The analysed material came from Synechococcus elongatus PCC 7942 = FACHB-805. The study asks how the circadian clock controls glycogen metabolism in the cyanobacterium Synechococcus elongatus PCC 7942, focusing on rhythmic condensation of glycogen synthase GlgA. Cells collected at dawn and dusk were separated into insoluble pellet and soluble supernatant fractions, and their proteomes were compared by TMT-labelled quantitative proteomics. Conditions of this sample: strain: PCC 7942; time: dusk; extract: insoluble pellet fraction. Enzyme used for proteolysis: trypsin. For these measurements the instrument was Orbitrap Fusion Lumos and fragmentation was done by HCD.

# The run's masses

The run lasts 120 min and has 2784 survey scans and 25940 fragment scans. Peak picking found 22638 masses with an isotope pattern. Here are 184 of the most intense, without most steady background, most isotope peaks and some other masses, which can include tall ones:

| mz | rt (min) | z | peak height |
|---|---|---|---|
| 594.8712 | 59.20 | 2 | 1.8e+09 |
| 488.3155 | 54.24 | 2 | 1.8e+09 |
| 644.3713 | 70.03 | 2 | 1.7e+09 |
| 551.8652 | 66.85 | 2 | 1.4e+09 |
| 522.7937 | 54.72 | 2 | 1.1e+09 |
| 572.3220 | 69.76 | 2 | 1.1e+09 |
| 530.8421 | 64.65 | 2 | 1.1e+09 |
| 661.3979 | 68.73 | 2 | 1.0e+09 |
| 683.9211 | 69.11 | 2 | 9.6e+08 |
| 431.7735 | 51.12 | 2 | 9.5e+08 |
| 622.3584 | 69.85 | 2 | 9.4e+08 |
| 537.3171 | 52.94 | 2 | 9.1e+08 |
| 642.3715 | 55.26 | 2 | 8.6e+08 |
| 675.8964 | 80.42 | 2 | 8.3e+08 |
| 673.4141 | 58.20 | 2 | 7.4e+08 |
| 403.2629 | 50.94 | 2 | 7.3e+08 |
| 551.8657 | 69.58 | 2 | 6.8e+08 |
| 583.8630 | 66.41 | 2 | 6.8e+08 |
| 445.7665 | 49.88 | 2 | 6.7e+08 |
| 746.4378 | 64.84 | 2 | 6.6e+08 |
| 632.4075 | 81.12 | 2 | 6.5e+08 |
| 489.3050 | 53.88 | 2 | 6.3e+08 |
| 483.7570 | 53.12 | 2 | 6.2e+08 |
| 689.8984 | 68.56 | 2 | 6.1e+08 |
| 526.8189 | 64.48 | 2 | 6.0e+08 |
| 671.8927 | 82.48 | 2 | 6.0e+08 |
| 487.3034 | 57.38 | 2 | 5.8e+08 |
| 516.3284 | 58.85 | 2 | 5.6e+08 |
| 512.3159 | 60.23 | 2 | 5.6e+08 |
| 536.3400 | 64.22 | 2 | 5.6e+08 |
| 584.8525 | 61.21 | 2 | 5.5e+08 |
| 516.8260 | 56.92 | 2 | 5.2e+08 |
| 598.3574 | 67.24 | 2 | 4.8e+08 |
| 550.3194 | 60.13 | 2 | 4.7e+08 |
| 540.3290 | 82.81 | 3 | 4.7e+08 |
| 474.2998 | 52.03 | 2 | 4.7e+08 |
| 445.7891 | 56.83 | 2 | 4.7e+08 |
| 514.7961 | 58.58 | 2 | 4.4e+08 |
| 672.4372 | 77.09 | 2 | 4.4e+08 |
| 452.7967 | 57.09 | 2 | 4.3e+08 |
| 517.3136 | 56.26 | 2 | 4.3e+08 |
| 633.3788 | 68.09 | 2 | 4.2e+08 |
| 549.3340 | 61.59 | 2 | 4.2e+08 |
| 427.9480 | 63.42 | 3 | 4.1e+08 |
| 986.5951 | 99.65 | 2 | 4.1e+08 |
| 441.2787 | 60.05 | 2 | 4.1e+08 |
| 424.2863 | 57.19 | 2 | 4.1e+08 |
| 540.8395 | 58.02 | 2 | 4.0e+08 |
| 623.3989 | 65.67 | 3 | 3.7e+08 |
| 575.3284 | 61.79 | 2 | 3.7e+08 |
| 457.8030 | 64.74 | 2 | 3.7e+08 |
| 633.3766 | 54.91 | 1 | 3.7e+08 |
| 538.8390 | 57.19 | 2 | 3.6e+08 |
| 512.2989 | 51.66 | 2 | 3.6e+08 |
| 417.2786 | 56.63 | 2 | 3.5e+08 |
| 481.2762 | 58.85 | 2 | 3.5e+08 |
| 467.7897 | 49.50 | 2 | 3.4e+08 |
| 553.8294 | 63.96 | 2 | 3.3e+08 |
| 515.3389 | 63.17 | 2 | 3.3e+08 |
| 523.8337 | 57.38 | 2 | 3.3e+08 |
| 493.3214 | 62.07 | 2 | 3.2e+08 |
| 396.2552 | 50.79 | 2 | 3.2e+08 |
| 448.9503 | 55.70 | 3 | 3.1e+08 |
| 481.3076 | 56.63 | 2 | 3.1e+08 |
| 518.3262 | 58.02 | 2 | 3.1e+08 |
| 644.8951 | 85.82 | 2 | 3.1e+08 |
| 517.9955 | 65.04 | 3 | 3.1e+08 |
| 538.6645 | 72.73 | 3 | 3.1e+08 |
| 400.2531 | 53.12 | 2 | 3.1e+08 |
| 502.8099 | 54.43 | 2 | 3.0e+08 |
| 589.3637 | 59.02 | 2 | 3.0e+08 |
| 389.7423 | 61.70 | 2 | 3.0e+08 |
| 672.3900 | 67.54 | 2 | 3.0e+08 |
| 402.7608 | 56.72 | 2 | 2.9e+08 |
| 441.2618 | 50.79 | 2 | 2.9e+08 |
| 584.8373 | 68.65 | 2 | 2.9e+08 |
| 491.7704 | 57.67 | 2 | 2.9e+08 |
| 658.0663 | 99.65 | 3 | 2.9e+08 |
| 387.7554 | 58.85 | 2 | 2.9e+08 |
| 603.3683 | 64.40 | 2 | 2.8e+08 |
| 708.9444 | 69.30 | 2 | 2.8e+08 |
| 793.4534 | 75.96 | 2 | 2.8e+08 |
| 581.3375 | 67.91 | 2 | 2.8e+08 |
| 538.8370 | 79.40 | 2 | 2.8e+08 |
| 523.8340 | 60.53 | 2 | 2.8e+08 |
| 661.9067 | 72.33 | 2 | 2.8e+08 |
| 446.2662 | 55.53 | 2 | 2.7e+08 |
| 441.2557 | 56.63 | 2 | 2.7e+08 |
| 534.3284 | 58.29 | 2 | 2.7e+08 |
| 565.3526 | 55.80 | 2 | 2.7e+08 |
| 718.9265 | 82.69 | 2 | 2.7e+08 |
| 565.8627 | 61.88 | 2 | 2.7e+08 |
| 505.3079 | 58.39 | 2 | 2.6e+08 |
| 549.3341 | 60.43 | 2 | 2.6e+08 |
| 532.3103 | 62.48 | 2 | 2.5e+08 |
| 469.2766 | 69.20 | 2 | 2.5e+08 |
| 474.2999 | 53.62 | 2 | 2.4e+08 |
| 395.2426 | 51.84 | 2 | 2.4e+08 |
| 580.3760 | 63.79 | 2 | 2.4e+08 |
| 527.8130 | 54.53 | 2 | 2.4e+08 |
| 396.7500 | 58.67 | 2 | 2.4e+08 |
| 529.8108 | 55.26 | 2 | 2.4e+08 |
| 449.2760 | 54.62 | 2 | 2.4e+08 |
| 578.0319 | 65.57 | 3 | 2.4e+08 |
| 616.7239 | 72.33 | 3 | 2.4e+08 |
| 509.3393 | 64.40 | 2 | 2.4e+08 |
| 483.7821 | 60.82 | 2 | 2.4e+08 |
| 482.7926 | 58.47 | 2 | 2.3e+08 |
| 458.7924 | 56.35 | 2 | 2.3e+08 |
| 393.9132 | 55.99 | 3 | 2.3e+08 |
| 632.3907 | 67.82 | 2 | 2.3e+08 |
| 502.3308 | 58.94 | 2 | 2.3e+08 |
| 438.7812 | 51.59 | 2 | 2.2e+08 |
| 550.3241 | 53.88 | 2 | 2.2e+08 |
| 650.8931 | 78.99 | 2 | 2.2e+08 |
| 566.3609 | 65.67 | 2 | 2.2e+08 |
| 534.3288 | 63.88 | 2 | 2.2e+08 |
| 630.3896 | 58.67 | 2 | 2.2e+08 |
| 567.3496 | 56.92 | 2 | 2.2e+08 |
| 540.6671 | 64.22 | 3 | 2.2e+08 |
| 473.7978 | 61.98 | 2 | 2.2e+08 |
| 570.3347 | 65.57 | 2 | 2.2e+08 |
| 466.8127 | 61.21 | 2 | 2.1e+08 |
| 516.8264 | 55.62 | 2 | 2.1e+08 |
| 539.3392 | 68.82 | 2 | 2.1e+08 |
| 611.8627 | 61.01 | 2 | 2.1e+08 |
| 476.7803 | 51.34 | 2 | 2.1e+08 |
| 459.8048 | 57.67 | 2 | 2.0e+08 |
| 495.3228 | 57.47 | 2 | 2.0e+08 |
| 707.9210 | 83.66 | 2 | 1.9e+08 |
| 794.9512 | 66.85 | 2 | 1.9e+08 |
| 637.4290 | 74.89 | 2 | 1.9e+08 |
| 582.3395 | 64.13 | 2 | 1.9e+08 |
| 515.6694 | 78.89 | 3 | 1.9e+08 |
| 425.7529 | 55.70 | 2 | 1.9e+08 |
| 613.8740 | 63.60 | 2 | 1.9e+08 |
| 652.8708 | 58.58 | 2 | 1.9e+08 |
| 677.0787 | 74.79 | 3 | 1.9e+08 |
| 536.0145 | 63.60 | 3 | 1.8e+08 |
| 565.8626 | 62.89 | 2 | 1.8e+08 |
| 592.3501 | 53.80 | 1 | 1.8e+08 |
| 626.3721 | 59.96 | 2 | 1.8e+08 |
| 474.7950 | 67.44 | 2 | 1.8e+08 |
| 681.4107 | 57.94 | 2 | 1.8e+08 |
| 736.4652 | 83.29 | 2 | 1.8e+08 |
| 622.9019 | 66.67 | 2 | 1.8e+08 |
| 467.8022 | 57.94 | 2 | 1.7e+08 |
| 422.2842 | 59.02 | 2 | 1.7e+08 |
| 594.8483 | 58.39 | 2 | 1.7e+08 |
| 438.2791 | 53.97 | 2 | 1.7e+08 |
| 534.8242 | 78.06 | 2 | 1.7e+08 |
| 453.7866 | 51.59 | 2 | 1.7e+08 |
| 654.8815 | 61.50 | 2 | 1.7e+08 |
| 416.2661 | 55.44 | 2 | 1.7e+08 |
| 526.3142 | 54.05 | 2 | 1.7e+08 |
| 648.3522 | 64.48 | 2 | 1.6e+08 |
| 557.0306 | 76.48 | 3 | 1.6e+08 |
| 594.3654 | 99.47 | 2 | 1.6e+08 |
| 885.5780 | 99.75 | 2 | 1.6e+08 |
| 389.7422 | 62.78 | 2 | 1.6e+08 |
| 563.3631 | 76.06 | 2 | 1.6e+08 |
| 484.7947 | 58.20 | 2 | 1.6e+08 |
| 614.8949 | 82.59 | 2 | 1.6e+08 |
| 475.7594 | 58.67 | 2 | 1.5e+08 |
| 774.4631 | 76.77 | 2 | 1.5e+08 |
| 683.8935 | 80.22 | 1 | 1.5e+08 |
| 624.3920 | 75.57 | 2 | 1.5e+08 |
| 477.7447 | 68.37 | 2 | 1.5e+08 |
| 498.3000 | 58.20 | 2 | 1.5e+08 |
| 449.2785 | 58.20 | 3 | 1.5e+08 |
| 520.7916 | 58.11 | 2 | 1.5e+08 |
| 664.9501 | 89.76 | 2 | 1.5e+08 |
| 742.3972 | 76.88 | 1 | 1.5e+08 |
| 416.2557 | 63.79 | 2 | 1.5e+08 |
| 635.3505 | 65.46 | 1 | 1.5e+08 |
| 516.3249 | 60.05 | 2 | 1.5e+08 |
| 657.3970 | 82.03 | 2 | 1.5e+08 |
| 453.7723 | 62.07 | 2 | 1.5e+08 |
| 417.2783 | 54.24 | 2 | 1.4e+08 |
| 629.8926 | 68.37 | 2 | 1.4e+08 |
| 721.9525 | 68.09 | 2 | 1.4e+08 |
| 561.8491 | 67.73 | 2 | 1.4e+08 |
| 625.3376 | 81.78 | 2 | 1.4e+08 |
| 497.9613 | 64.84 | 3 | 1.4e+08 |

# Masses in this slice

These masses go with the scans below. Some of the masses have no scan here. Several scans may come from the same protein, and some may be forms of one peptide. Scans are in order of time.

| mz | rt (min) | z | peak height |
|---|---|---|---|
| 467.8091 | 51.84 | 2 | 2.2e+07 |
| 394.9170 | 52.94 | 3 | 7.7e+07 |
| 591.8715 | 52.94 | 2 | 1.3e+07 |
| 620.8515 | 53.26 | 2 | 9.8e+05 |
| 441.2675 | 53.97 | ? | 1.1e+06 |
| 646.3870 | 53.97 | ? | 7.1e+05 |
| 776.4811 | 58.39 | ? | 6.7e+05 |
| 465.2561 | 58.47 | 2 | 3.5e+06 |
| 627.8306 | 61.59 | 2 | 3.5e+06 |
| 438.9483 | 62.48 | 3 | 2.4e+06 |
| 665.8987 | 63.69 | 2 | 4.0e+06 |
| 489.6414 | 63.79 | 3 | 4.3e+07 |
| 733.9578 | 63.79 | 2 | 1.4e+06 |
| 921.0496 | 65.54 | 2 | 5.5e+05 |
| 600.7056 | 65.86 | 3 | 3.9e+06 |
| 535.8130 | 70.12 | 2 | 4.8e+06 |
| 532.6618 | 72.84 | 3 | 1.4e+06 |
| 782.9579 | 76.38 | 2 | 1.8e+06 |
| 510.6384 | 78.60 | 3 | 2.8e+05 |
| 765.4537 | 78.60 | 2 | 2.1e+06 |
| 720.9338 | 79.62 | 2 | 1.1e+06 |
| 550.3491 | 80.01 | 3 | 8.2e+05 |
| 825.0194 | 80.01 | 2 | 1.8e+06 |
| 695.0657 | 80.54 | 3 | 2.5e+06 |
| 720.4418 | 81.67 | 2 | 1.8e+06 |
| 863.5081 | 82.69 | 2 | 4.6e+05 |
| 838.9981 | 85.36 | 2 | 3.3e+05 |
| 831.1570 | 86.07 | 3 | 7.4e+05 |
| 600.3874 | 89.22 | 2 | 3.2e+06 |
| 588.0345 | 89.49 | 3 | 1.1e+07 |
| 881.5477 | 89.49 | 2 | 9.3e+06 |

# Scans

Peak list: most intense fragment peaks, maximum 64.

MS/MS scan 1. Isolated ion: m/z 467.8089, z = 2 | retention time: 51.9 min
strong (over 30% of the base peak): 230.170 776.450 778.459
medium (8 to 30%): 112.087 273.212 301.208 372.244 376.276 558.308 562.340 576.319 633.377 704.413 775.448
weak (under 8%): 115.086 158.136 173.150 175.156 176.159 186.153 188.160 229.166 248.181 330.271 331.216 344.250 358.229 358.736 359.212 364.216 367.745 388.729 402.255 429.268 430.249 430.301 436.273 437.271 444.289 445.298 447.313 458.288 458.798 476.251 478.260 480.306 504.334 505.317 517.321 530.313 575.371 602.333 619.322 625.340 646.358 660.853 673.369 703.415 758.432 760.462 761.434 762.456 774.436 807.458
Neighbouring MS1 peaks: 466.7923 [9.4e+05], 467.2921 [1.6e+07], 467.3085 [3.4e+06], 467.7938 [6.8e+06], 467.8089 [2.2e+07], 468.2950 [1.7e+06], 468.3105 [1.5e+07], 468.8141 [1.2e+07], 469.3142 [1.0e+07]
Fragment annotation: no ion series assigned
Hits: no peptide assigned

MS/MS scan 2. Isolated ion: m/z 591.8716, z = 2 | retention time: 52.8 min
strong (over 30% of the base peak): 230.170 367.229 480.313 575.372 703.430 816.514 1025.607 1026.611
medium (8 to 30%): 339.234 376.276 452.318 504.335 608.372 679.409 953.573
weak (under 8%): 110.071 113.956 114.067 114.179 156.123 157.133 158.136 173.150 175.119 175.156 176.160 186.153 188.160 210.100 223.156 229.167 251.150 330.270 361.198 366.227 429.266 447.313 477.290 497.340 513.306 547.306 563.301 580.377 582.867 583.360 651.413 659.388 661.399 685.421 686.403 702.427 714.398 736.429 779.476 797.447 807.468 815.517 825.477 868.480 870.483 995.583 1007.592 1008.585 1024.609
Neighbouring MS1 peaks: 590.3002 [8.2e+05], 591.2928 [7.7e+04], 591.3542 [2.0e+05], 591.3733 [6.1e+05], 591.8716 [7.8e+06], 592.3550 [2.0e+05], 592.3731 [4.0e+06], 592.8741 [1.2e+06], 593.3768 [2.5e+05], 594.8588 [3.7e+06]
Fragment annotation: 110.071 -> immonium H, 230.170 -> tag ion, 339.234 -> a1, 367.229 -> b1, 376.276 -> y1, 447.313 -> y2, 452.318 -> a2, 480.313 -> b2, 504.335 -> y3, 575.372 -> y4, 580.377 -> a3, 582.867 -> precursor-H2O++, 583.360 -> precursor-NH3++, 608.372 -> b3, 651.413 -> a4, 661.399 -> b4-H2O, 679.409 -> b4, 686.403 -> y5-NH3, 703.430 -> y5, 736.429 -> b5, 779.476 -> a6, 807.468 -> b6, 816.514 -> y6
Hits:
1) (+229.16)-HIQAGAK(+229.16) (confidence 0.99)
Source protein: Glyceraldehyde-3-phosphate dehydrogenase (gap2, Q9R6W2)

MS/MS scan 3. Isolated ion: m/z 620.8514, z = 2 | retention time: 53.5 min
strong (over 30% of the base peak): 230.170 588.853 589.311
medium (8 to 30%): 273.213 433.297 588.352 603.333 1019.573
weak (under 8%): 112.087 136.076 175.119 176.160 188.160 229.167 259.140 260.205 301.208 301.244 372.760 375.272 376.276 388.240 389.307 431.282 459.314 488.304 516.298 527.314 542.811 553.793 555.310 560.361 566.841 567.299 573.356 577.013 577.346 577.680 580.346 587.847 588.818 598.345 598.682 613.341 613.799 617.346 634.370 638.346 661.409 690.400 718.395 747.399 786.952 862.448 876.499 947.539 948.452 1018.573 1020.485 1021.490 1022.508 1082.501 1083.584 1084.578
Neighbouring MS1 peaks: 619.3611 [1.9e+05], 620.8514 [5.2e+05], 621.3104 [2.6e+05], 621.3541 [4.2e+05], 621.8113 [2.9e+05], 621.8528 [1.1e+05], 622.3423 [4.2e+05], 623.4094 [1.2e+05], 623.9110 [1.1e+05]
Fragment annotation: 230.170 -> tag ion, 273.213 -> a1, 301.208 -> b1, 376.276 -> y1, 388.240 -> b2, 459.314 -> y2-CH4SO, 488.304 -> a3, 516.298 -> b3, 560.361 -> y3-CH4SO, 588.853 -> precursor-CH4SO++, 617.346 -> b4, 661.409 -> y4-CH4SO, 690.400 -> a5, 718.395 -> b5, 876.499 -> y6-CH4SO
Hits:
1) (+229.16)-ASQTTM(+15.99)K(+229.16) (confidence 0.90)
Source protein: Glyceraldehyde-3-phosphate dehydrogenase (gap2, Q9R6W2)

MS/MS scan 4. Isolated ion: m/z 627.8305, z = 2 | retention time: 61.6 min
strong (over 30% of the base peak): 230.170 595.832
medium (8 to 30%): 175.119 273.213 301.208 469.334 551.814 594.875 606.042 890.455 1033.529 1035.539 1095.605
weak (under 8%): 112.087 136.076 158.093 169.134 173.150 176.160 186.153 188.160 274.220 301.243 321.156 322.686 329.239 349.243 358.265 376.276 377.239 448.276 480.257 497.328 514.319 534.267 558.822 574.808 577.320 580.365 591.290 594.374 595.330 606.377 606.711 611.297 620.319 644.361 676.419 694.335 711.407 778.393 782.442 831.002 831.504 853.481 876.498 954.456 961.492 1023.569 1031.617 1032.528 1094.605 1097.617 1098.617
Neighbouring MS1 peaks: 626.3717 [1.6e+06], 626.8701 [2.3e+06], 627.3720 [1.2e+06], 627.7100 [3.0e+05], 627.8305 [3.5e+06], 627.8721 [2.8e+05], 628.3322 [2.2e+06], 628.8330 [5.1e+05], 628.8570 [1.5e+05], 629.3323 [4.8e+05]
Fragment annotation: 112.087 -> immonium R-NH3, 136.076 -> immonium Y, 158.093 -> y1-NH3, 175.119 -> y1, 230.170 -> tag ion, 273.213 -> a1, 274.220 -> a1 isotope, 301.208 -> b1, 321.156 -> y2-NH3, 469.334 -> a3, 480.257 -> y4, 497.328 -> b3, 580.365 -> b4-CH4SO, 595.832 -> precursor-CH4SO++, 611.297 -> y5, 644.361 -> b4, 694.335 -> y6-CH4SO, 711.407 -> b5-CH4SO, 782.442 -> b6-CH4SO, 853.481 -> b7-CH4SO, 890.455 -> y8-CH4SO, 954.456 -> y8
Hits:
1) (+229.16)-APVM(+15.99)MAAYR (confidence 0.99)
Source protein: 4-hydroxy-3-methylbut-2-en-1-yl diphosphate synthase (ferredoxin) (ispG, Q31QC4)
Probably co-isolated: (+229.16)-FAENSVK(+229.16)/2 at m/z 626.87, with 376.276 -> y1, 448.276 -> b2, 577.320 -> b3, 676.419 -> y4, 778.393 -> b5, 876.498 -> y6

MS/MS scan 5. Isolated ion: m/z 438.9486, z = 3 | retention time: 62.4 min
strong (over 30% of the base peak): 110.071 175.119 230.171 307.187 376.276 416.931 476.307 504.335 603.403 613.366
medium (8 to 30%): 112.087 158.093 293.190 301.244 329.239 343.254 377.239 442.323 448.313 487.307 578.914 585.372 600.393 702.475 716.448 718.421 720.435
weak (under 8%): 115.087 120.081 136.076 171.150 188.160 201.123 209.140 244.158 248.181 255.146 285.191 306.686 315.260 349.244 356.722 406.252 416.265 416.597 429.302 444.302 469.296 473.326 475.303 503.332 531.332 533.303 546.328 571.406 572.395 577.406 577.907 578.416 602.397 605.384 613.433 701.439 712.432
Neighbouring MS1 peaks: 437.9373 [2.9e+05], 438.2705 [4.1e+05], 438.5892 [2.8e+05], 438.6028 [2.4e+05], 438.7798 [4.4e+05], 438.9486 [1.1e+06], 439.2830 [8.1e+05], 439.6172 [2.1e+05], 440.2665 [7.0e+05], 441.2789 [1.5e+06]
Fragment annotation: 110.071 -> immonium H, 120.081 -> immonium F, 230.171 -> tag ion, 244.158 -> y2-NH3++, 307.187 -> b3++, 349.244 -> a1, 356.722 -> b4++, 376.276 -> y1, 377.239 -> b1, 406.252 -> b5++, 448.313 -> a2, 476.307 -> b2, 487.307 -> y2-NH3, 504.335 -> y2, 585.372 -> a3, 603.403 -> y3, 613.366 -> b3, 702.475 -> y4, 712.432 -> b4
Hits:
1) (+229.16)-FVHVVQK(+229.16) (confidence 0.99)
Source protein: DUF3370 domain-containing protein (Synpcc7942_1482, Q31N57)

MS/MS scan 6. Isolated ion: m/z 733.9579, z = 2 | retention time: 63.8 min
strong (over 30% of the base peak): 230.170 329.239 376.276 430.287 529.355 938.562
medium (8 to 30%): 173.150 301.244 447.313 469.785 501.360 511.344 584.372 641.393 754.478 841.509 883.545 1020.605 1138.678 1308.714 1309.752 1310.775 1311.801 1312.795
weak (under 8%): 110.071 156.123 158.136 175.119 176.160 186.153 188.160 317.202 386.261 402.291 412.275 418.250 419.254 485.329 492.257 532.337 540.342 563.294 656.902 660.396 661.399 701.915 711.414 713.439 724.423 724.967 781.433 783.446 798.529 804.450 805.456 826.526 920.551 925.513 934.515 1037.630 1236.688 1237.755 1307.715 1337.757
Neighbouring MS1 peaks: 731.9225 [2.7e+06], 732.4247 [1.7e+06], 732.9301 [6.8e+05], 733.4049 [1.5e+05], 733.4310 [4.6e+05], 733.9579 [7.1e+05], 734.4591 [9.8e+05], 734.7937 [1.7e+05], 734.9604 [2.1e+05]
Fragment annotation: 110.071 -> immonium H, 230.170 -> tag ion, 301.244 -> a1, 329.239 -> b1, 376.276 -> y1, 402.291 -> a2, 412.275 -> b2-H2O, 430.287 -> b2, 447.313 -> y2, 469.785 -> y7++, 492.257 -> internal PSLGH, 501.360 -> a3, 511.344 -> b3-H2O, 529.355 -> b3, 563.294 -> internal PSLGHA, 584.372 -> y3, 641.393 -> y4, 713.439 -> b5, 754.478 -> y5, 798.529 -> a6, 826.526 -> b6, 841.509 -> y6, 883.545 -> b7, 920.551 -> y7-H2O, 938.562 -> y7, 1020.605 -> b8, 1037.630 -> y8, 1138.678 -> y9
Hits:
1) (+229.16)-VTVPSLGHAK(+229.16) (confidence 0.99)
Source protein: 4-hydroxy-3-methylbut-2-en-1-yl diphosphate synthase (ferredoxin) (ispG, Q31QC4)

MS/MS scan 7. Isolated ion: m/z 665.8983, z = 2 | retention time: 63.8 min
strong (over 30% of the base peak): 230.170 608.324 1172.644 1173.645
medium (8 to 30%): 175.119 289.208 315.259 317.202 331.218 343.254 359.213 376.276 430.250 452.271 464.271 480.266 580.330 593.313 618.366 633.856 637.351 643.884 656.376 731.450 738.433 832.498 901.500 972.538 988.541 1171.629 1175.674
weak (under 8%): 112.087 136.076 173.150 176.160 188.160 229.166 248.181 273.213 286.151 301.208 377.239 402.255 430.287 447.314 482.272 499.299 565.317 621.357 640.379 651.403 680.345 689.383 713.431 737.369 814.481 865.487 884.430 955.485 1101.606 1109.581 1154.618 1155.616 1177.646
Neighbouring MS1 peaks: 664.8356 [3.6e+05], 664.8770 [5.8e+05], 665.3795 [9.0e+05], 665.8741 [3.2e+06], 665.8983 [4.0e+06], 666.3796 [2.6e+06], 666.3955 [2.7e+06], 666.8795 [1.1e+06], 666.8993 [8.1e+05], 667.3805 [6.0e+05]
Fragment annotation: 112.087 -> immonium R-NH3, 175.119 -> y1, 230.170 -> tag ion, 286.151 -> y2-NH3, 315.259 -> a1, 343.254 -> b1, 430.287 -> b2, 482.272 -> y4-NH3, 499.299 -> y4, 618.366 -> b4, 713.431 -> y6, 731.450 -> b5, 814.481 -> y7, 832.498 -> b6, 988.541 -> y9
Hits:
1) (+229.16)-LSSTLTPVQR (confidence 0.99)
Source protein: Pilin-like protein (Synpcc7942_2479, Q31KB0)

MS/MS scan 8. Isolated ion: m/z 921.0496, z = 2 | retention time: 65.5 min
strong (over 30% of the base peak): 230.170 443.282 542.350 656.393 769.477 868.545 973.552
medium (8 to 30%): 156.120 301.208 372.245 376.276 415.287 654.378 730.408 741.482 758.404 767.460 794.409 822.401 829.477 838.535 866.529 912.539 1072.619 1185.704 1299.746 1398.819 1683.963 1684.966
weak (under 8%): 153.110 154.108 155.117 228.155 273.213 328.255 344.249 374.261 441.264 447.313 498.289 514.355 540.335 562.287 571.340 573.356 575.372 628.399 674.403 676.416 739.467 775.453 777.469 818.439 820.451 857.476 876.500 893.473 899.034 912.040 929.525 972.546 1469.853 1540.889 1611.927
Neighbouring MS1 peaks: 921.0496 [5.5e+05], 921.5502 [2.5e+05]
Fragment annotation: 228.155 -> b2, 230.170 -> tag ion, 376.276 -> y1, 441.264 -> b5, 447.313 -> y2, 540.335 -> b6, 575.372 -> y4, 654.378 -> b7, 676.416 -> y5, 739.467 -> a8, 767.460 -> b8, 777.469 -> y6, 838.535 -> a9, 866.529 -> b9, 876.500 -> y16-H2O++, 912.040 -> precursor-H2O++, 912.539 -> precursor-NH3++
Hits:
1) ARAAAVNIVPTTTGAAK(+229.16) (confidence 0.90)
Source protein: Glyceraldehyde-3-phosphate dehydrogenase (gap2, Q9R6W2)

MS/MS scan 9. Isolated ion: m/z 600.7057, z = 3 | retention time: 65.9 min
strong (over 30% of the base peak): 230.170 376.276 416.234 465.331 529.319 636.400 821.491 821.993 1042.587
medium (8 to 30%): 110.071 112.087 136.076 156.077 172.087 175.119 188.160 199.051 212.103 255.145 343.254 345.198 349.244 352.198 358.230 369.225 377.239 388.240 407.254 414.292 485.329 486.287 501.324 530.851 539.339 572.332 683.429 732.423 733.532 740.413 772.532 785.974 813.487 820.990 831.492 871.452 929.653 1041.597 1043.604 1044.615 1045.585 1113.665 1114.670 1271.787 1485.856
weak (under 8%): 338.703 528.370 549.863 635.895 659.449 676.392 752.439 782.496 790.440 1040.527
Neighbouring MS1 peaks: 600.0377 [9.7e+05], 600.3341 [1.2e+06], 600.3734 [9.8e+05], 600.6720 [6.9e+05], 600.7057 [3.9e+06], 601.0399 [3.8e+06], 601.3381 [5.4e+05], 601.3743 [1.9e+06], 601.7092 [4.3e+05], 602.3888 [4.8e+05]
Fragment annotation: 230.170 -> tag ion, 345.198 -> b1, 376.276 -> y1, 388.240 -> a2, 416.234 -> b2, 465.331 -> y4++, 501.324 -> a3, 529.319 -> b3, 530.851 -> y5++, 636.400 -> y7++, 733.532 -> y2, 740.413 -> b5, 871.452 -> b6, 929.653 -> y4, 1271.787 -> y7
Hits:
1) (+229.16)-DALPNMPVK(+229.16)K(+229.16) (confidence 0.99)
Source protein: Large ribosomal subunit protein uL14 (rplN, Q31L17)

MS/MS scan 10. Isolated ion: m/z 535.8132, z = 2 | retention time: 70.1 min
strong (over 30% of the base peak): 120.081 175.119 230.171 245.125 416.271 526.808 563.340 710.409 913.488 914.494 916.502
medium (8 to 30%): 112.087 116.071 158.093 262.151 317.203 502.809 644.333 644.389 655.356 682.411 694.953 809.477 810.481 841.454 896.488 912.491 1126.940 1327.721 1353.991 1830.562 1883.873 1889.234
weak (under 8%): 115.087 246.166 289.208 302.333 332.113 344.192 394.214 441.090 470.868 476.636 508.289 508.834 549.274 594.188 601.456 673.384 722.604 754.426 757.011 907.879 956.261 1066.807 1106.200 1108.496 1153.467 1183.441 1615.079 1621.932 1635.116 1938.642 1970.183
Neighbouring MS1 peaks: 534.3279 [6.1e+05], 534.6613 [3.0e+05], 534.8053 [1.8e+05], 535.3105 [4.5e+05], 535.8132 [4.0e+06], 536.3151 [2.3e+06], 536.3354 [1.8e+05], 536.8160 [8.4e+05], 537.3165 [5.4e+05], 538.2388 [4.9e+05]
Fragment annotation: 112.087 -> immonium R-NH3, 120.081 -> immonium F, 158.093 -> y1-NH3, 175.119 -> y1, 230.171 -> tag ion, 245.125 -> y2-NH3, 262.151 -> y2, 289.208 -> a1, 317.203 -> b1, 344.192 -> y3-NH3, 394.214 -> internal VFF, 416.271 -> b2, 508.289 -> y4, 526.808 -> precursor-H2O++, 563.340 -> b3, 655.356 -> y5, 682.411 -> a4, 710.409 -> b4, 754.426 -> y6, 809.477 -> b5
Hits:
1) (+229.16)-SVFFVSR (confidence 0.99)
Source protein: DUF3370 domain-containing protein (Synpcc7942_1482, Q31N57)

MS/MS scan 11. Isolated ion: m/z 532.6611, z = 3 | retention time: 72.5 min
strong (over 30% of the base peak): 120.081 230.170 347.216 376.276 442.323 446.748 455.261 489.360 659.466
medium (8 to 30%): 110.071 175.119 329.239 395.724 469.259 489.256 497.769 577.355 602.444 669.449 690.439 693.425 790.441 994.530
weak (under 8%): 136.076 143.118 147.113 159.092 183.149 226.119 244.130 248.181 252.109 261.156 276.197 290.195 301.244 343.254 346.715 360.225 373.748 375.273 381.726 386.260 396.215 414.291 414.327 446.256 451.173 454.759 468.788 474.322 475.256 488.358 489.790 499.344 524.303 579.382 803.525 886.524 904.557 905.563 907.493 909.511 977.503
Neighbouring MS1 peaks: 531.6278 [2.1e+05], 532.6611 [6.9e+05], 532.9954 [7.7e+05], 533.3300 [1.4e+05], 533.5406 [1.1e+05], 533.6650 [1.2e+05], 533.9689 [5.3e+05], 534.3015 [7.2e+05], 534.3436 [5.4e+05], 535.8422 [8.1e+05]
Fragment annotation: 110.071 -> immonium H, 120.081 -> immonium F, 230.170 -> tag ion, 290.195 -> b3++, 301.244 -> a1, 329.239 -> b1, 376.276 -> y1, 395.724 -> b5++, 414.327 -> a2, 442.323 -> b2, 469.259 -> b6++, 489.256 -> b7-NH3++, 489.360 -> y2, 497.769 -> b7++, 579.382 -> b3, 602.444 -> y3, 659.466 -> y4, 790.441 -> b5, 977.503 -> b7-NH3, 994.530 -> b7
Hits:
1) (+229.16)-VLHD(-18.01)NFGIIK(+229.16) (confidence 0.85)
2) anything else (confidence 0.15)
Source protein: Glyceraldehyde-3-phosphate dehydrogenase (gap2, Q9R6W2)

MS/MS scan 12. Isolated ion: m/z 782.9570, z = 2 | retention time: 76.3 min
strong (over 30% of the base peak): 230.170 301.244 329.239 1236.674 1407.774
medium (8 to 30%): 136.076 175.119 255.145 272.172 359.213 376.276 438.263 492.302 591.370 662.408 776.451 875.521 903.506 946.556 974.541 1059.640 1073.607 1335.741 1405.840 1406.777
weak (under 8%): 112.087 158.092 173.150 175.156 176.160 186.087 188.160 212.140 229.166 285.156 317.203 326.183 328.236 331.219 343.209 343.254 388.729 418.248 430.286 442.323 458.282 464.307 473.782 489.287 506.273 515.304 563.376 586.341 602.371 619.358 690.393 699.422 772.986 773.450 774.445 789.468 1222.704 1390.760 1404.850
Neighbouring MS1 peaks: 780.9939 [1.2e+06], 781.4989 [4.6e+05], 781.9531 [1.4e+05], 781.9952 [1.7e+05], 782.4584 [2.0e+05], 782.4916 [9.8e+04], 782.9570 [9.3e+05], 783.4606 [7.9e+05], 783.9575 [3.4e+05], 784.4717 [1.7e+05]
Fragment annotation: 112.087 -> immonium R-NH3, 136.076 -> immonium Y, 158.092 -> y1-NH3, 175.119 -> y1, 186.087 -> internal AN, 230.170 -> tag ion, 255.145 -> y2-NH3, 272.172 -> y2, 285.156 -> internal VAN, 301.244 -> a1, 326.183 -> y3-NH3, 329.239 -> b1, 343.209 -> y3, 464.307 -> a2, 492.302 -> b2, 506.273 -> y4, 563.376 -> a3, 591.370 -> b3, 619.358 -> y5, 662.408 -> b4, 690.393 -> y6, 774.445 -> precursor-NH3++, 776.451 -> b5, 789.468 -> y7, 875.521 -> b6, 903.506 -> y8, 946.556 -> b7, 974.541 -> y9, 1059.640 -> b8, 1073.607 -> y10, 1222.704 -> b9, 1236.674 -> y11
Hits:
1) (+229.16)-VYVANVALYAPR (confidence 0.99)
Source protein: DUF3370 domain-containing protein (Synpcc7942_1482, Q31N57)

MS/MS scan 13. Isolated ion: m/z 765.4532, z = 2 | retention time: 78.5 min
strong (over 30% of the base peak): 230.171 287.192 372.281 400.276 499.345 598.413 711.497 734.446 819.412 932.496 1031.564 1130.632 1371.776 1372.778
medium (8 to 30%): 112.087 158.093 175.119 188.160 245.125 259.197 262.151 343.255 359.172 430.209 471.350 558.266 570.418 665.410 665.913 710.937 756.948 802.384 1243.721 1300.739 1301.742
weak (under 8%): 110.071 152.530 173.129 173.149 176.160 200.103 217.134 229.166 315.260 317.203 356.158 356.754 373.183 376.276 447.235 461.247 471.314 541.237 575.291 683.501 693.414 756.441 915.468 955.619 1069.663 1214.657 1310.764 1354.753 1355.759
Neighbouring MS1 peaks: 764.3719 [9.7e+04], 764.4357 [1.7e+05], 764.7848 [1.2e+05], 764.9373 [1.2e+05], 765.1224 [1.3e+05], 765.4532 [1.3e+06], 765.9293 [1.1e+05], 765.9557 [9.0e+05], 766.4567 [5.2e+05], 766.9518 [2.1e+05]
Fragment annotation: 112.087 -> immonium R-NH3, 158.093 -> y1-NH3, 175.119 -> y1, 200.103 -> internal AQ, 230.171 -> tag ion, 245.125 -> y2-NH3, 259.197 -> a1, 262.151 -> y2, 287.192 -> b1, 359.172 -> internal PFN, 372.281 -> a2, 373.183 -> y3-NH3, 400.276 -> b2, 430.209 -> internal PFNA, 461.247 -> y4, 471.350 -> a3, 499.345 -> b3, 558.266 -> y5-NH3, 570.418 -> a4, 575.291 -> y5, 598.413 -> b4, 683.501 -> a5, 711.497 -> b5, 756.948 -> precursor-NH3++, 802.384 -> y7-NH3, 819.412 -> y7, 915.468 -> y8-NH3, 932.496 -> y8, 955.619 -> b7, 1031.564 -> y9, 1069.663 -> b8, 1130.632 -> y10, 1243.721 -> y11
Hits:
1) (+229.16)-GIVVLPFNAQSR (confidence 0.99)
Source protein: NfeD-like C-terminal domain-containing protein (Synpcc7942_2500, Q31K89)

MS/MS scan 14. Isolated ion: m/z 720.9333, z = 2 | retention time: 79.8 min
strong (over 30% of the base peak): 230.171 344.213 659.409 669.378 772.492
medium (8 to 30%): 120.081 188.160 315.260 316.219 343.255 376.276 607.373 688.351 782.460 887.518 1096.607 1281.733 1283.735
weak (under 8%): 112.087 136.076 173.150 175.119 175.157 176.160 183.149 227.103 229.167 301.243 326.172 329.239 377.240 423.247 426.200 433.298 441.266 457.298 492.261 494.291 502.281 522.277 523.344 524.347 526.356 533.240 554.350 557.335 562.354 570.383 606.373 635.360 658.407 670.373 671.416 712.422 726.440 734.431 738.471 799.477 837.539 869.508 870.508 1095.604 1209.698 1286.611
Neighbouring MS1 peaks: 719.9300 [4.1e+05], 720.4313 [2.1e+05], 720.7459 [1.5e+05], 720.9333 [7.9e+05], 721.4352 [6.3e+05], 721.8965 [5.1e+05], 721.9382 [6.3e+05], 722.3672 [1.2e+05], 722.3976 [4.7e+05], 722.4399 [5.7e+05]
Fragment annotation: 230.171 -> tag ion, 316.219 -> a1, 326.172 -> internal PLN(+0.98), 344.213 -> b1, 376.276 -> y1, 441.266 -> b2, 526.356 -> a3, 554.350 -> b3, 562.354 -> y2, 659.409 -> y3, 669.378 -> b4, 670.373 -> b4 isotope, 712.422 -> precursor-NH3++, 772.492 -> y4, 782.460 -> b5, 887.518 -> y5
Hits:
1) (+229.16)-NPLN(+0.98)LPWK(+229.16) (confidence 0.99)
Source protein: Glyceraldehyde-3-phosphate dehydrogenase (gap2, Q9R6W2)

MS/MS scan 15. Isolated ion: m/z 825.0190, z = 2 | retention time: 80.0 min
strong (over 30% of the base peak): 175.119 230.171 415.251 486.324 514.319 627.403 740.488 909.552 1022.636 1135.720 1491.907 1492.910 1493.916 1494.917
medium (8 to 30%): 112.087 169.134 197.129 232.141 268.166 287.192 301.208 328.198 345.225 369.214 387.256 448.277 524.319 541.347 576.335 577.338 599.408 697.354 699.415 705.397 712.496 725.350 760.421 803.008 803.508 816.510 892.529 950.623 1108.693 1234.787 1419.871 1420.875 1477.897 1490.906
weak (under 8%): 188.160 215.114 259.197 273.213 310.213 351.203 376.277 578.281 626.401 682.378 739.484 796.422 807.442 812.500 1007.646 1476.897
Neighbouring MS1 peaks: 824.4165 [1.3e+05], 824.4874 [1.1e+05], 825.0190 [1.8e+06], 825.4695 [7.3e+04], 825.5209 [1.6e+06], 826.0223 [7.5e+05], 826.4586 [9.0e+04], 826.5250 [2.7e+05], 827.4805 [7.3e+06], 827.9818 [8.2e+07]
Fragment annotation: 112.087 -> immonium R-NH3, 169.134 -> internal PV-CO, 175.119 -> y1, 197.129 -> internal PV, 215.114 -> y2-NH3, 230.171 -> tag ion, 232.141 -> y2, 259.197 -> a1, 268.166 -> internal PIG, 287.192 -> b1, 310.213 -> internal PVL, 328.198 -> y3-NH3, 345.225 -> y3, 369.214 -> internal PIGT, 387.256 -> a2, 415.251 -> b2, 486.324 -> a3, 514.319 -> b3, 524.319 -> y5-NH3, 541.347 -> y5, 599.408 -> a4, 627.403 -> b4, 699.415 -> y7, 712.496 -> a5, 740.488 -> b5, 812.500 -> y8, 816.510 -> precursor-NH3++, 892.529 -> y9-NH3, 909.552 -> y9, 950.623 -> b7, 1007.646 -> b8, 1022.636 -> y10, 1108.693 -> b9, 1135.720 -> y11, 1234.787 -> y12
Hits:
1) (+229.16)-GQVILPIGTPVLGR (confidence 0.99)
Source protein: Uncharacterized protein (Synpcc7942_1376, Q31NG3)

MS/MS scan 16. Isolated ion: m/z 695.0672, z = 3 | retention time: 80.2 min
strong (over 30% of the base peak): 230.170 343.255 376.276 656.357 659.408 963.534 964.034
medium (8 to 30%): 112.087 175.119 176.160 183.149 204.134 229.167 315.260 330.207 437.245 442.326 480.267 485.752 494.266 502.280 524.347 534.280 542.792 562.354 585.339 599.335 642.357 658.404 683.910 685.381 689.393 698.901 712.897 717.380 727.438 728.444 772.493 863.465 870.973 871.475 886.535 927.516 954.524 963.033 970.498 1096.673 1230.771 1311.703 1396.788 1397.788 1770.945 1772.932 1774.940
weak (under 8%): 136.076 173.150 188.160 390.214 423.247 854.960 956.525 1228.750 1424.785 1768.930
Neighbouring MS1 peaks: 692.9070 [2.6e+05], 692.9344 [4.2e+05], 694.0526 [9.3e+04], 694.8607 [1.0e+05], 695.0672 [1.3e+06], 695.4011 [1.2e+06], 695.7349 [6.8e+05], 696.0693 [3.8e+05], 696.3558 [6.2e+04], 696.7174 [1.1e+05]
Compared with scan 14, the neutral mass is about 642.33 Da heavier. Shared peaks include that scan's y1, y2, y3 and y4. Shifted by that mass: scan 14's b4 to 1311.703 (b9 here), b5 to 1424.785 (b10 here).
Fragment annotation: 112.087 -> immonium R-NH3, 230.170 -> tag ion, 315.260 -> a1, 330.207 -> y3++, 343.255 -> b1, 376.276 -> y1, 437.245 -> b5++, 442.326 -> b2, 485.752 -> b6-NH3++, 494.266 -> b6++, 534.280 -> b7-NH3++, 542.792 -> b7++, 562.354 -> y2, 599.335 -> b8++, 656.357 -> b9++, 659.408 -> y3, 683.910 -> y9++, 689.393 -> precursor-NH3+++, 712.897 -> b10++, 717.380 -> b4, 772.493 -> y4, 870.973 -> y12++, 871.475 -> y12++ isotope, 886.535 -> y5, 970.498 -> b6-NH3, 1096.673 -> y7, 1311.703 -> b9, 1396.788 -> a10, 1397.788 -> a10 isotope, 1424.785 -> b10
Hits:
1) (+229.16)-IVC(+57.02)DRNPLNLPWK(+229.16) (confidence 0.99)
Source protein: Glyceraldehyde-3-phosphate dehydrogenase (gap2, Q9R6W2)

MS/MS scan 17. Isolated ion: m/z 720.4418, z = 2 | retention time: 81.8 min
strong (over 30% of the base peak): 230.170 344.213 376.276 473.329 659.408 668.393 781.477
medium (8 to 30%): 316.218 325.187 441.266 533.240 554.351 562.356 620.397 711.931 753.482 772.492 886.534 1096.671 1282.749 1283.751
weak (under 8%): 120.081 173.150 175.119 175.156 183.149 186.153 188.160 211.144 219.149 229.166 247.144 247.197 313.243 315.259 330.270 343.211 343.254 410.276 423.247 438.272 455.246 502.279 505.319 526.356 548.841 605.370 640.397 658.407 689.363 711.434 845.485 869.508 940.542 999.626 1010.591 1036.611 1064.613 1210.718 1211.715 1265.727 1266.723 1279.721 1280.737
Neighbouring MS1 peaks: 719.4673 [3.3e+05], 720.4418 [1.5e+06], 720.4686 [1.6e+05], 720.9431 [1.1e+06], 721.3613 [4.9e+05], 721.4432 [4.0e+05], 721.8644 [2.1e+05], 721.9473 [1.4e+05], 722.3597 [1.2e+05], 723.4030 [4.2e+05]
Relative to scan 14, this peptide measures about 0.98 Da lighter. Shared peaks include scan 14's b1, b2, b3, y1, y2, y3 and y4. Shifted by that mass: that scan's b4 to 668.393, b5 to 781.477, y5 to 886.534.
Fragment annotation: 183.149 -> internal PL-CO, 211.144 -> internal PL, 230.170 -> tag ion, 316.218 -> a1, 325.187 -> internal PLN, 344.213 -> b1, 376.276 -> y1, 438.272 -> internal PLNL, 441.266 -> b2, 526.356 -> a3, 548.841 -> y7++, 554.351 -> b3, 562.356 -> y2, 640.397 -> a4, 659.408 -> y3, 668.393 -> b4, 711.434 -> precursor-H2O++, 711.931 -> precursor-NH3++, 753.482 -> a5, 772.492 -> y4, 781.477 -> b5, 869.508 -> y5-NH3, 886.534 -> y5, 999.626 -> y6, 1036.611 -> a7, 1064.613 -> b7, 1096.671 -> y7
Hits:
1) (+229.16)-NPLNLPWK(+229.16) (confidence 0.99)
Source protein: Glyceraldehyde-3-phosphate dehydrogenase (gap2, Q9R6W2)

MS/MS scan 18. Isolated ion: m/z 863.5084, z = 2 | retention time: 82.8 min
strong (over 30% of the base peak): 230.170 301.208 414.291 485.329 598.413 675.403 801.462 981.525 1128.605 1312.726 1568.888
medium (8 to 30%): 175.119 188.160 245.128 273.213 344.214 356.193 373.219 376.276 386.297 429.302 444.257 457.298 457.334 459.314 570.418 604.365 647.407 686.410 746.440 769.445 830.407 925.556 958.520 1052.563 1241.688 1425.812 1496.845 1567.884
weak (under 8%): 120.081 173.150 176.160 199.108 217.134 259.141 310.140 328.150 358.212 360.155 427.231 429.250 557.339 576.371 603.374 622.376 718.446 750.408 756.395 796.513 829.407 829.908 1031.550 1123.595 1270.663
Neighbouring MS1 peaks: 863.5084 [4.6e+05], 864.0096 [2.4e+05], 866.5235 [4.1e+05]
Fragment annotation: 120.081 -> immonium F, 175.119 -> y1, 199.108 -> internal PT, 217.134 -> internal PF-CO, 230.170 -> tag ion, 245.128 -> internal PF, 259.141 -> y2-NH3, 273.213 -> a1, 301.208 -> b1, 310.140 -> internal PTE-H2O, 328.150 -> internal PTE, 356.193 -> y3-NH3, 358.212 -> internal PFL, 373.219 -> y3, 386.297 -> a2, 414.291 -> b2, 427.231 -> y4-NH3, 429.250 -> internal PFLA, 444.257 -> y4, 457.334 -> a3, 485.329 -> b3, 557.339 -> y5, 570.418 -> a4, 598.413 -> b4, 796.513 -> b6, 801.462 -> y7, 925.556 -> b7, 1031.550 -> y9, 1128.605 -> y10, 1241.688 -> y11, 1312.726 -> y12, 1425.812 -> y13
Hits:
1) (+229.16)-AIALPTEPFLAPTR (confidence 0.99)
Source protein: YggT family protein (Synpcc7942_2017, Q31LM2)

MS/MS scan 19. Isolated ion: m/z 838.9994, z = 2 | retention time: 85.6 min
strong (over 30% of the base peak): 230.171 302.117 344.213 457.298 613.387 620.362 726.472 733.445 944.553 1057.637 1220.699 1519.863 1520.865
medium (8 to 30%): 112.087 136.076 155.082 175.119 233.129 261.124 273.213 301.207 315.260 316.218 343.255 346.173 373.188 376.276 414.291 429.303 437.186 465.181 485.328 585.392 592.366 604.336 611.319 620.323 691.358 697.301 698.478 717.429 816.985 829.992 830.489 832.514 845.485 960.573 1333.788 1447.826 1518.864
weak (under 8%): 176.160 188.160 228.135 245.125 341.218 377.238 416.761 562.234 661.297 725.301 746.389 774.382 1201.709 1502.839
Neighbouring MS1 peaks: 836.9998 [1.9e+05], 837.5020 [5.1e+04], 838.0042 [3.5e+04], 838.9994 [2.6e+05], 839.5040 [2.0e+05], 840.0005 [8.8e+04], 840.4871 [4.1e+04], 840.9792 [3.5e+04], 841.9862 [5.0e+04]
Fragment annotation: 112.087 -> immonium R-NH3, 136.076 -> immonium Y, 175.119 -> y1, 228.135 -> internal VQ, 230.171 -> tag ion, 245.125 -> y2-NH3, 316.218 -> a1, 341.218 -> internal IVQ, 344.213 -> b1, 346.173 -> y3-NH3, 429.303 -> a2, 457.298 -> b2, 592.366 -> a3, 604.336 -> y6, 620.362 -> b3, 717.429 -> y7, 733.445 -> b4, 829.992 -> precursor-H2O++, 830.489 -> precursor-NH3++, 832.514 -> b5, 845.485 -> y8, 944.553 -> y9, 960.573 -> b6, 1057.637 -> y10, 1201.709 -> b9, 1220.699 -> y11, 1333.788 -> y12
Hits:
1) (+229.16)-NLYIVQLAGITSR (confidence 0.99)
Source protein: Ribosome maturation factor RimM (rimM, Q31KY0)

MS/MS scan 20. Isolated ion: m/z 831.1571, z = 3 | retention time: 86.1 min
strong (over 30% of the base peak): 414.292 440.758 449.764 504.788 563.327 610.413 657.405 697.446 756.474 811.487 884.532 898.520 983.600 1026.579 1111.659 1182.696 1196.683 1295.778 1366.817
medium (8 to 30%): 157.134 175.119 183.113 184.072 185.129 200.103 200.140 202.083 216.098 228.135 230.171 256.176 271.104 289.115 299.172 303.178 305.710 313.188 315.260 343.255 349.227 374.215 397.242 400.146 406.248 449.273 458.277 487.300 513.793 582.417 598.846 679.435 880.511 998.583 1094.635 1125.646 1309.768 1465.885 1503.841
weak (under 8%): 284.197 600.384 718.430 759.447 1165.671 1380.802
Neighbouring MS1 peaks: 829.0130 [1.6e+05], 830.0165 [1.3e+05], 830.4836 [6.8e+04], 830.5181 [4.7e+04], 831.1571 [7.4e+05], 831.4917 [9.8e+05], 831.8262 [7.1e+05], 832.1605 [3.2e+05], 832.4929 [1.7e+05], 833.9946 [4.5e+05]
Fragment annotation: 157.134 -> internal AI-CO, 175.119 -> y1, 184.072 -> internal SN-H2O, 185.129 -> internal AI, 200.103 -> internal AQ, 200.140 -> internal QV-CO, 202.083 -> internal SN, 216.098 -> internal SQ, 228.135 -> internal QV, 230.171 -> tag ion, 271.104 -> internal SNS-H2O, 284.197 -> internal VAI, 289.115 -> internal SNS, 299.172 -> internal QVA, 303.178 -> y3, 313.188 -> internal IAQ, 315.260 -> a1, 343.255 -> b1, 374.215 -> y4, 414.292 -> b2, 487.300 -> y5, 582.417 -> a4, 600.384 -> y6, 610.413 -> b4, 657.405 -> y7, 679.435 -> b5-H2O, 697.446 -> b5, 756.474 -> y8, 811.487 -> b6, 880.511 -> b7-H2O, 884.532 -> y9, 898.520 -> b7, 983.600 -> y10, 998.583 -> a8, 1026.579 -> b8, 1094.635 -> y11-NH3, 1111.659 -> y11, 1125.646 -> b9, 1165.671 -> y12-NH3, 1182.696 -> y12, 1196.683 -> b10, 1295.778 -> y13, 1309.768 -> b11, 1366.817 -> y14, 1380.802 -> b12, 1465.885 -> y15
Hits:
1) (+229.16)-LAPVSNSQVAIAQVQVGLLAGAR (confidence 0.99)
Source protein: DUF1517 domain-containing protein (Synpcc7942_1059, Q31PD0)

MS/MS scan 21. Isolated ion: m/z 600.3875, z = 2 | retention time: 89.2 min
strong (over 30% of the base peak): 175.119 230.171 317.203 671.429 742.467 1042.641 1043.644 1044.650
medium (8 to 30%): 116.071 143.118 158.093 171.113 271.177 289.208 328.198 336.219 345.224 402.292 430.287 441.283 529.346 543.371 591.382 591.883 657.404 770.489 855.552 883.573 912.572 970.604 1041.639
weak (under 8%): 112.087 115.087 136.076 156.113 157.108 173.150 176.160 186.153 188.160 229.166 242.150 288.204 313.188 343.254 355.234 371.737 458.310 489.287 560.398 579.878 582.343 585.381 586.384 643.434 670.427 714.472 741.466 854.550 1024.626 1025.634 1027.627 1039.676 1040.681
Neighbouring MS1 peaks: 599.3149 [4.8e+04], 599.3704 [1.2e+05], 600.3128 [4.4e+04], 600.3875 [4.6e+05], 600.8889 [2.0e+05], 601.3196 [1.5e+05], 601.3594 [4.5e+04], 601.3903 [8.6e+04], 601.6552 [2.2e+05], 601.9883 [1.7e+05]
Fragment annotation: 112.087 -> immonium R-NH3, 143.118 -> internal LG-CO, 157.108 -> y1-H2O, 158.093 -> y1-NH3, 171.113 -> internal LG, 175.119 -> y1, 230.171 -> tag ion, 242.150 -> internal LQ, 271.177 -> y2-NH3, 288.204 -> y2, 289.208 -> a1, 313.188 -> internal LQA, 317.203 -> b1, 328.198 -> y3-NH3, 345.224 -> y3, 355.234 -> internal ILQ, 402.292 -> a2, 430.287 -> b2, 441.283 -> y4-NH3, 458.310 -> y4, 529.346 -> y5, 543.371 -> b3, 591.382 -> precursor-H2O++, 591.883 -> precursor-H2O++ isotope, 643.434 -> a4, 657.404 -> y6, 671.429 -> b4, 714.472 -> a5, 742.467 -> b5, 770.489 -> y7, 855.552 -> b6, 883.573 -> y8, 912.572 -> b7
Hits:
1) (+229.16)-SILQALGLR (confidence 0.99)
Source protein: 4-hydroxy-3-methylbut-2-en-1-yl diphosphate synthase (ferredoxin) (ispG, Q31QC4)

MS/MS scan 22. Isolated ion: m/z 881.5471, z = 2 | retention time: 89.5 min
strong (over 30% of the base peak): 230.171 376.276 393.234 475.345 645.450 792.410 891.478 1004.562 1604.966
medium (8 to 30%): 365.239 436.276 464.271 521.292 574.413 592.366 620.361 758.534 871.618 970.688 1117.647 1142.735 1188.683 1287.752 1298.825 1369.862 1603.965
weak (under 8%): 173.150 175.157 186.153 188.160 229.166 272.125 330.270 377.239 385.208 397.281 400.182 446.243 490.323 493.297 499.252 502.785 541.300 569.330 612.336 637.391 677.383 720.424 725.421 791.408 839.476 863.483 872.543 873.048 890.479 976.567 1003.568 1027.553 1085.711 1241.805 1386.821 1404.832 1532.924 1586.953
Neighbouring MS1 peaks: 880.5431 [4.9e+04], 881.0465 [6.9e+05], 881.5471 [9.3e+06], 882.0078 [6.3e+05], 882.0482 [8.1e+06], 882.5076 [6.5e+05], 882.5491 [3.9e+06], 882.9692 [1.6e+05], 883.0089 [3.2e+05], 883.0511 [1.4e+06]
Fragment annotation: 230.171 -> tag ion, 272.125 -> internal VGD, 365.239 -> a1, 376.276 -> y1, 385.208 -> internal GDVI, 393.234 -> b1, 397.281 -> internal VIIA, 436.276 -> a2, 464.271 -> b2, 475.345 -> y2, 493.297 -> a3, 521.292 -> b3, 574.413 -> y3, 592.366 -> a4, 620.361 -> b4, 645.450 -> y4, 677.383 -> b5, 758.534 -> y5, 792.410 -> b6, 863.483 -> a7, 871.618 -> y6, 872.543 -> precursor-H2O++, 873.048 -> precursor-H2O++ isotope, 891.478 -> b7, 970.688 -> y7, 976.567 -> a8, 1004.562 -> b8, 1085.711 -> y8, 1117.647 -> b9, 1142.735 -> y9, 1188.683 -> b10, 1241.805 -> y10, 1287.752 -> b11, 1298.825 -> y11, 1369.862 -> y12, 1386.821 -> b12
Hits:
1) (+229.16)-YAGVGDVIIAVVK(+229.16) (confidence 0.99)
Source protein: Large ribosomal subunit protein uL14 (rplN, Q31L17)

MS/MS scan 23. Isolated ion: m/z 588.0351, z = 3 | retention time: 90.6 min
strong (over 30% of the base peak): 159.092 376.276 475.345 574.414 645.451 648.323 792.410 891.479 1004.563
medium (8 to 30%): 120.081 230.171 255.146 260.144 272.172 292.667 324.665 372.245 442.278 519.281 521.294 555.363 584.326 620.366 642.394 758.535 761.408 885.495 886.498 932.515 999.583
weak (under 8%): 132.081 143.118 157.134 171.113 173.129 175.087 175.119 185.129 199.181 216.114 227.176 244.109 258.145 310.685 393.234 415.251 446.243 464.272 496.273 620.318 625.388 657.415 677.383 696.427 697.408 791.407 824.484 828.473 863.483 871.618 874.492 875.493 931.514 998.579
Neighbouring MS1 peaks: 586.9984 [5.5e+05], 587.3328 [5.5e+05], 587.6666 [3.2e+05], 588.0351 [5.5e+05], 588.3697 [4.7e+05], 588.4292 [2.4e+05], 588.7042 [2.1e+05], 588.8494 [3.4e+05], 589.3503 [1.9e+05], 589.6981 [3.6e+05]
The same neutral mass as scan 22, in a different charge state. Recurring here: scan 22's b7, b8, y1, y2, y3, y4, y5 and y6.
Fragment annotation: 143.118 -> internal AV-CO, 157.134 -> internal IA-CO, 171.113 -> internal AV, 185.129 -> internal IA, 199.181 -> internal II-CO, 227.176 -> internal II, 230.171 -> tag ion, 376.276 -> y1, 393.234 -> b1, 464.272 -> b2, 475.345 -> y2, 521.294 -> b3, 574.414 -> y3, 620.366 -> b4, 645.451 -> y4, 677.383 -> b5, 758.535 -> y5, 792.410 -> b6, 863.483 -> a7, 871.618 -> y6, 891.479 -> b7, 1004.563 -> b8
Hits:
1) (+229.16)-YAGVGDVIIAVVK(+229.16) (confidence 0.99)
Source protein: Large ribosomal subunit protein uL14 (rplN, Q31L17)

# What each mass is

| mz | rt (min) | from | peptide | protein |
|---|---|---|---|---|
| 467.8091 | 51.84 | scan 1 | not assigned | - |
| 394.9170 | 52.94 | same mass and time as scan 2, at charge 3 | (+229.16)-HIQAGAK(+229.16) | gap2 |
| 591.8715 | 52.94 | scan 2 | (+229.16)-HIQAGAK(+229.16) | gap2 |
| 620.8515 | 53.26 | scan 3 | (+229.16)-ASQTTM(+15.99)K(+229.16) | gap2 |
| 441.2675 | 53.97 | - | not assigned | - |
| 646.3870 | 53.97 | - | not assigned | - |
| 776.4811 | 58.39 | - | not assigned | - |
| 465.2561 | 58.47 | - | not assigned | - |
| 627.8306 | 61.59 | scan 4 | (+229.16)-APVM(+15.99)MAAYR | ispG |
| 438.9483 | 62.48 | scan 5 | (+229.16)-FVHVVQK(+229.16) | DUF3370 domain-containing protein (Q31N57) |
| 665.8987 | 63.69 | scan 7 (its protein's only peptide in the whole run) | (+229.16)-LSSTLTPVQR | Pilin-like protein (Q31KB0) (rests on one peptide) |
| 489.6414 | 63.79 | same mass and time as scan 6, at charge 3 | (+229.16)-VTVPSLGHAK(+229.16) | ispG |
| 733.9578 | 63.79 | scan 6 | (+229.16)-VTVPSLGHAK(+229.16) | ispG |
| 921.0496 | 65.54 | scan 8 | ARAAAVNIVPTTTGAAK(+229.16) | gap2 |
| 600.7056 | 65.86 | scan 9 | (+229.16)-DALPNMPVK(+229.16)K(+229.16) | rplN |
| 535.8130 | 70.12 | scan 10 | (+229.16)-SVFFVSR | DUF3370 domain-containing protein (Q31N57) |
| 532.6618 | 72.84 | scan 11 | (+229.16)-VLHD(-18.01)NFGIIK(+229.16) | gap2 |
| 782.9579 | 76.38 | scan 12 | (+229.16)-VYVANVALYAPR | DUF3370 domain-containing protein (Q31N57) |
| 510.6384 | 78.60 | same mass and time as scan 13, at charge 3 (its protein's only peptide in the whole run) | (+229.16)-GIVVLPFNAQSR | NfeD-like C-terminal domain-containing protein (Q31K89) (rests on one peptide) |
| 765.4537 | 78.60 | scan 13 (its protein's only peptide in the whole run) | (+229.16)-GIVVLPFNAQSR | NfeD-like C-terminal domain-containing protein (Q31K89) (rests on one peptide) |
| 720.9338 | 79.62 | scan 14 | (+229.16)-NPLN(+0.98)LPWK(+229.16) | gap2 |
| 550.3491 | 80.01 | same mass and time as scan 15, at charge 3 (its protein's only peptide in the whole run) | (+229.16)-GQVILPIGTPVLGR | Uncharacterized protein (Q31NG3) (rests on one peptide) |
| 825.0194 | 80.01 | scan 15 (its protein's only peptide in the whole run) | (+229.16)-GQVILPIGTPVLGR | Uncharacterized protein (Q31NG3) (rests on one peptide) |
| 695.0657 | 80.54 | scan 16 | (+229.16)-IVC(+57.02)DRNPLNLPWK(+229.16) | gap2 |
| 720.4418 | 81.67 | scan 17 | (+229.16)-NPLNLPWK(+229.16) | gap2 |
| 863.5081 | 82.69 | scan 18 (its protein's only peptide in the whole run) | (+229.16)-AIALPTEPFLAPTR | YggT family protein (Q31LM2) (rests on one peptide) |
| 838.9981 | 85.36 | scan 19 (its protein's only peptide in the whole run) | (+229.16)-NLYIVQLAGITSR | rimM (rests on one peptide) |
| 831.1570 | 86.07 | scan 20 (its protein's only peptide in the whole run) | (+229.16)-LAPVSNSQVAIAQVQVGLLAGAR | DUF1517 domain-containing protein (Q31PD0) (rests on one peptide) |
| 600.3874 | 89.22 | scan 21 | (+229.16)-SILQALGLR | ispG |
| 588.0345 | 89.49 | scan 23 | (+229.16)-YAGVGDVIIAVVK(+229.16) | rplN |
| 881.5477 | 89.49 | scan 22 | (+229.16)-YAGVGDVIIAVVK(+229.16) | rplN |

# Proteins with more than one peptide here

- Scans 2, 3, 8, 11, 14, 16 and 17: 6 peptides of Glyceraldehyde-3-phosphate dehydrogenase (gap2, Q9R6W2). These scans cover residues 76-88, 111-117, 166-175, 201-217 and 267-273 of its 339 residues.
- Scans 4, 6 and 21: 3 peptides of 4-hydroxy-3-methylbut-2-en-1-yl diphosphate synthase (ferredoxin) (ispG, Q31QC4). These scans cover residues 72-81, 222-230 and 295-303 of its 407 residues.
- Scans 5, 10 and 12: 3 peptides of DUF3370 domain-containing protein (Synpcc7942_1482, Q31N57). These scans cover residues 261-272, 308-314 and 454-460 of its 521 residues.
- Scans 9, 22 and 23: 2 peptides of Large ribosomal subunit protein uL14 (rplN, Q31L17). These scans cover residues 31-53 of its 121 residues.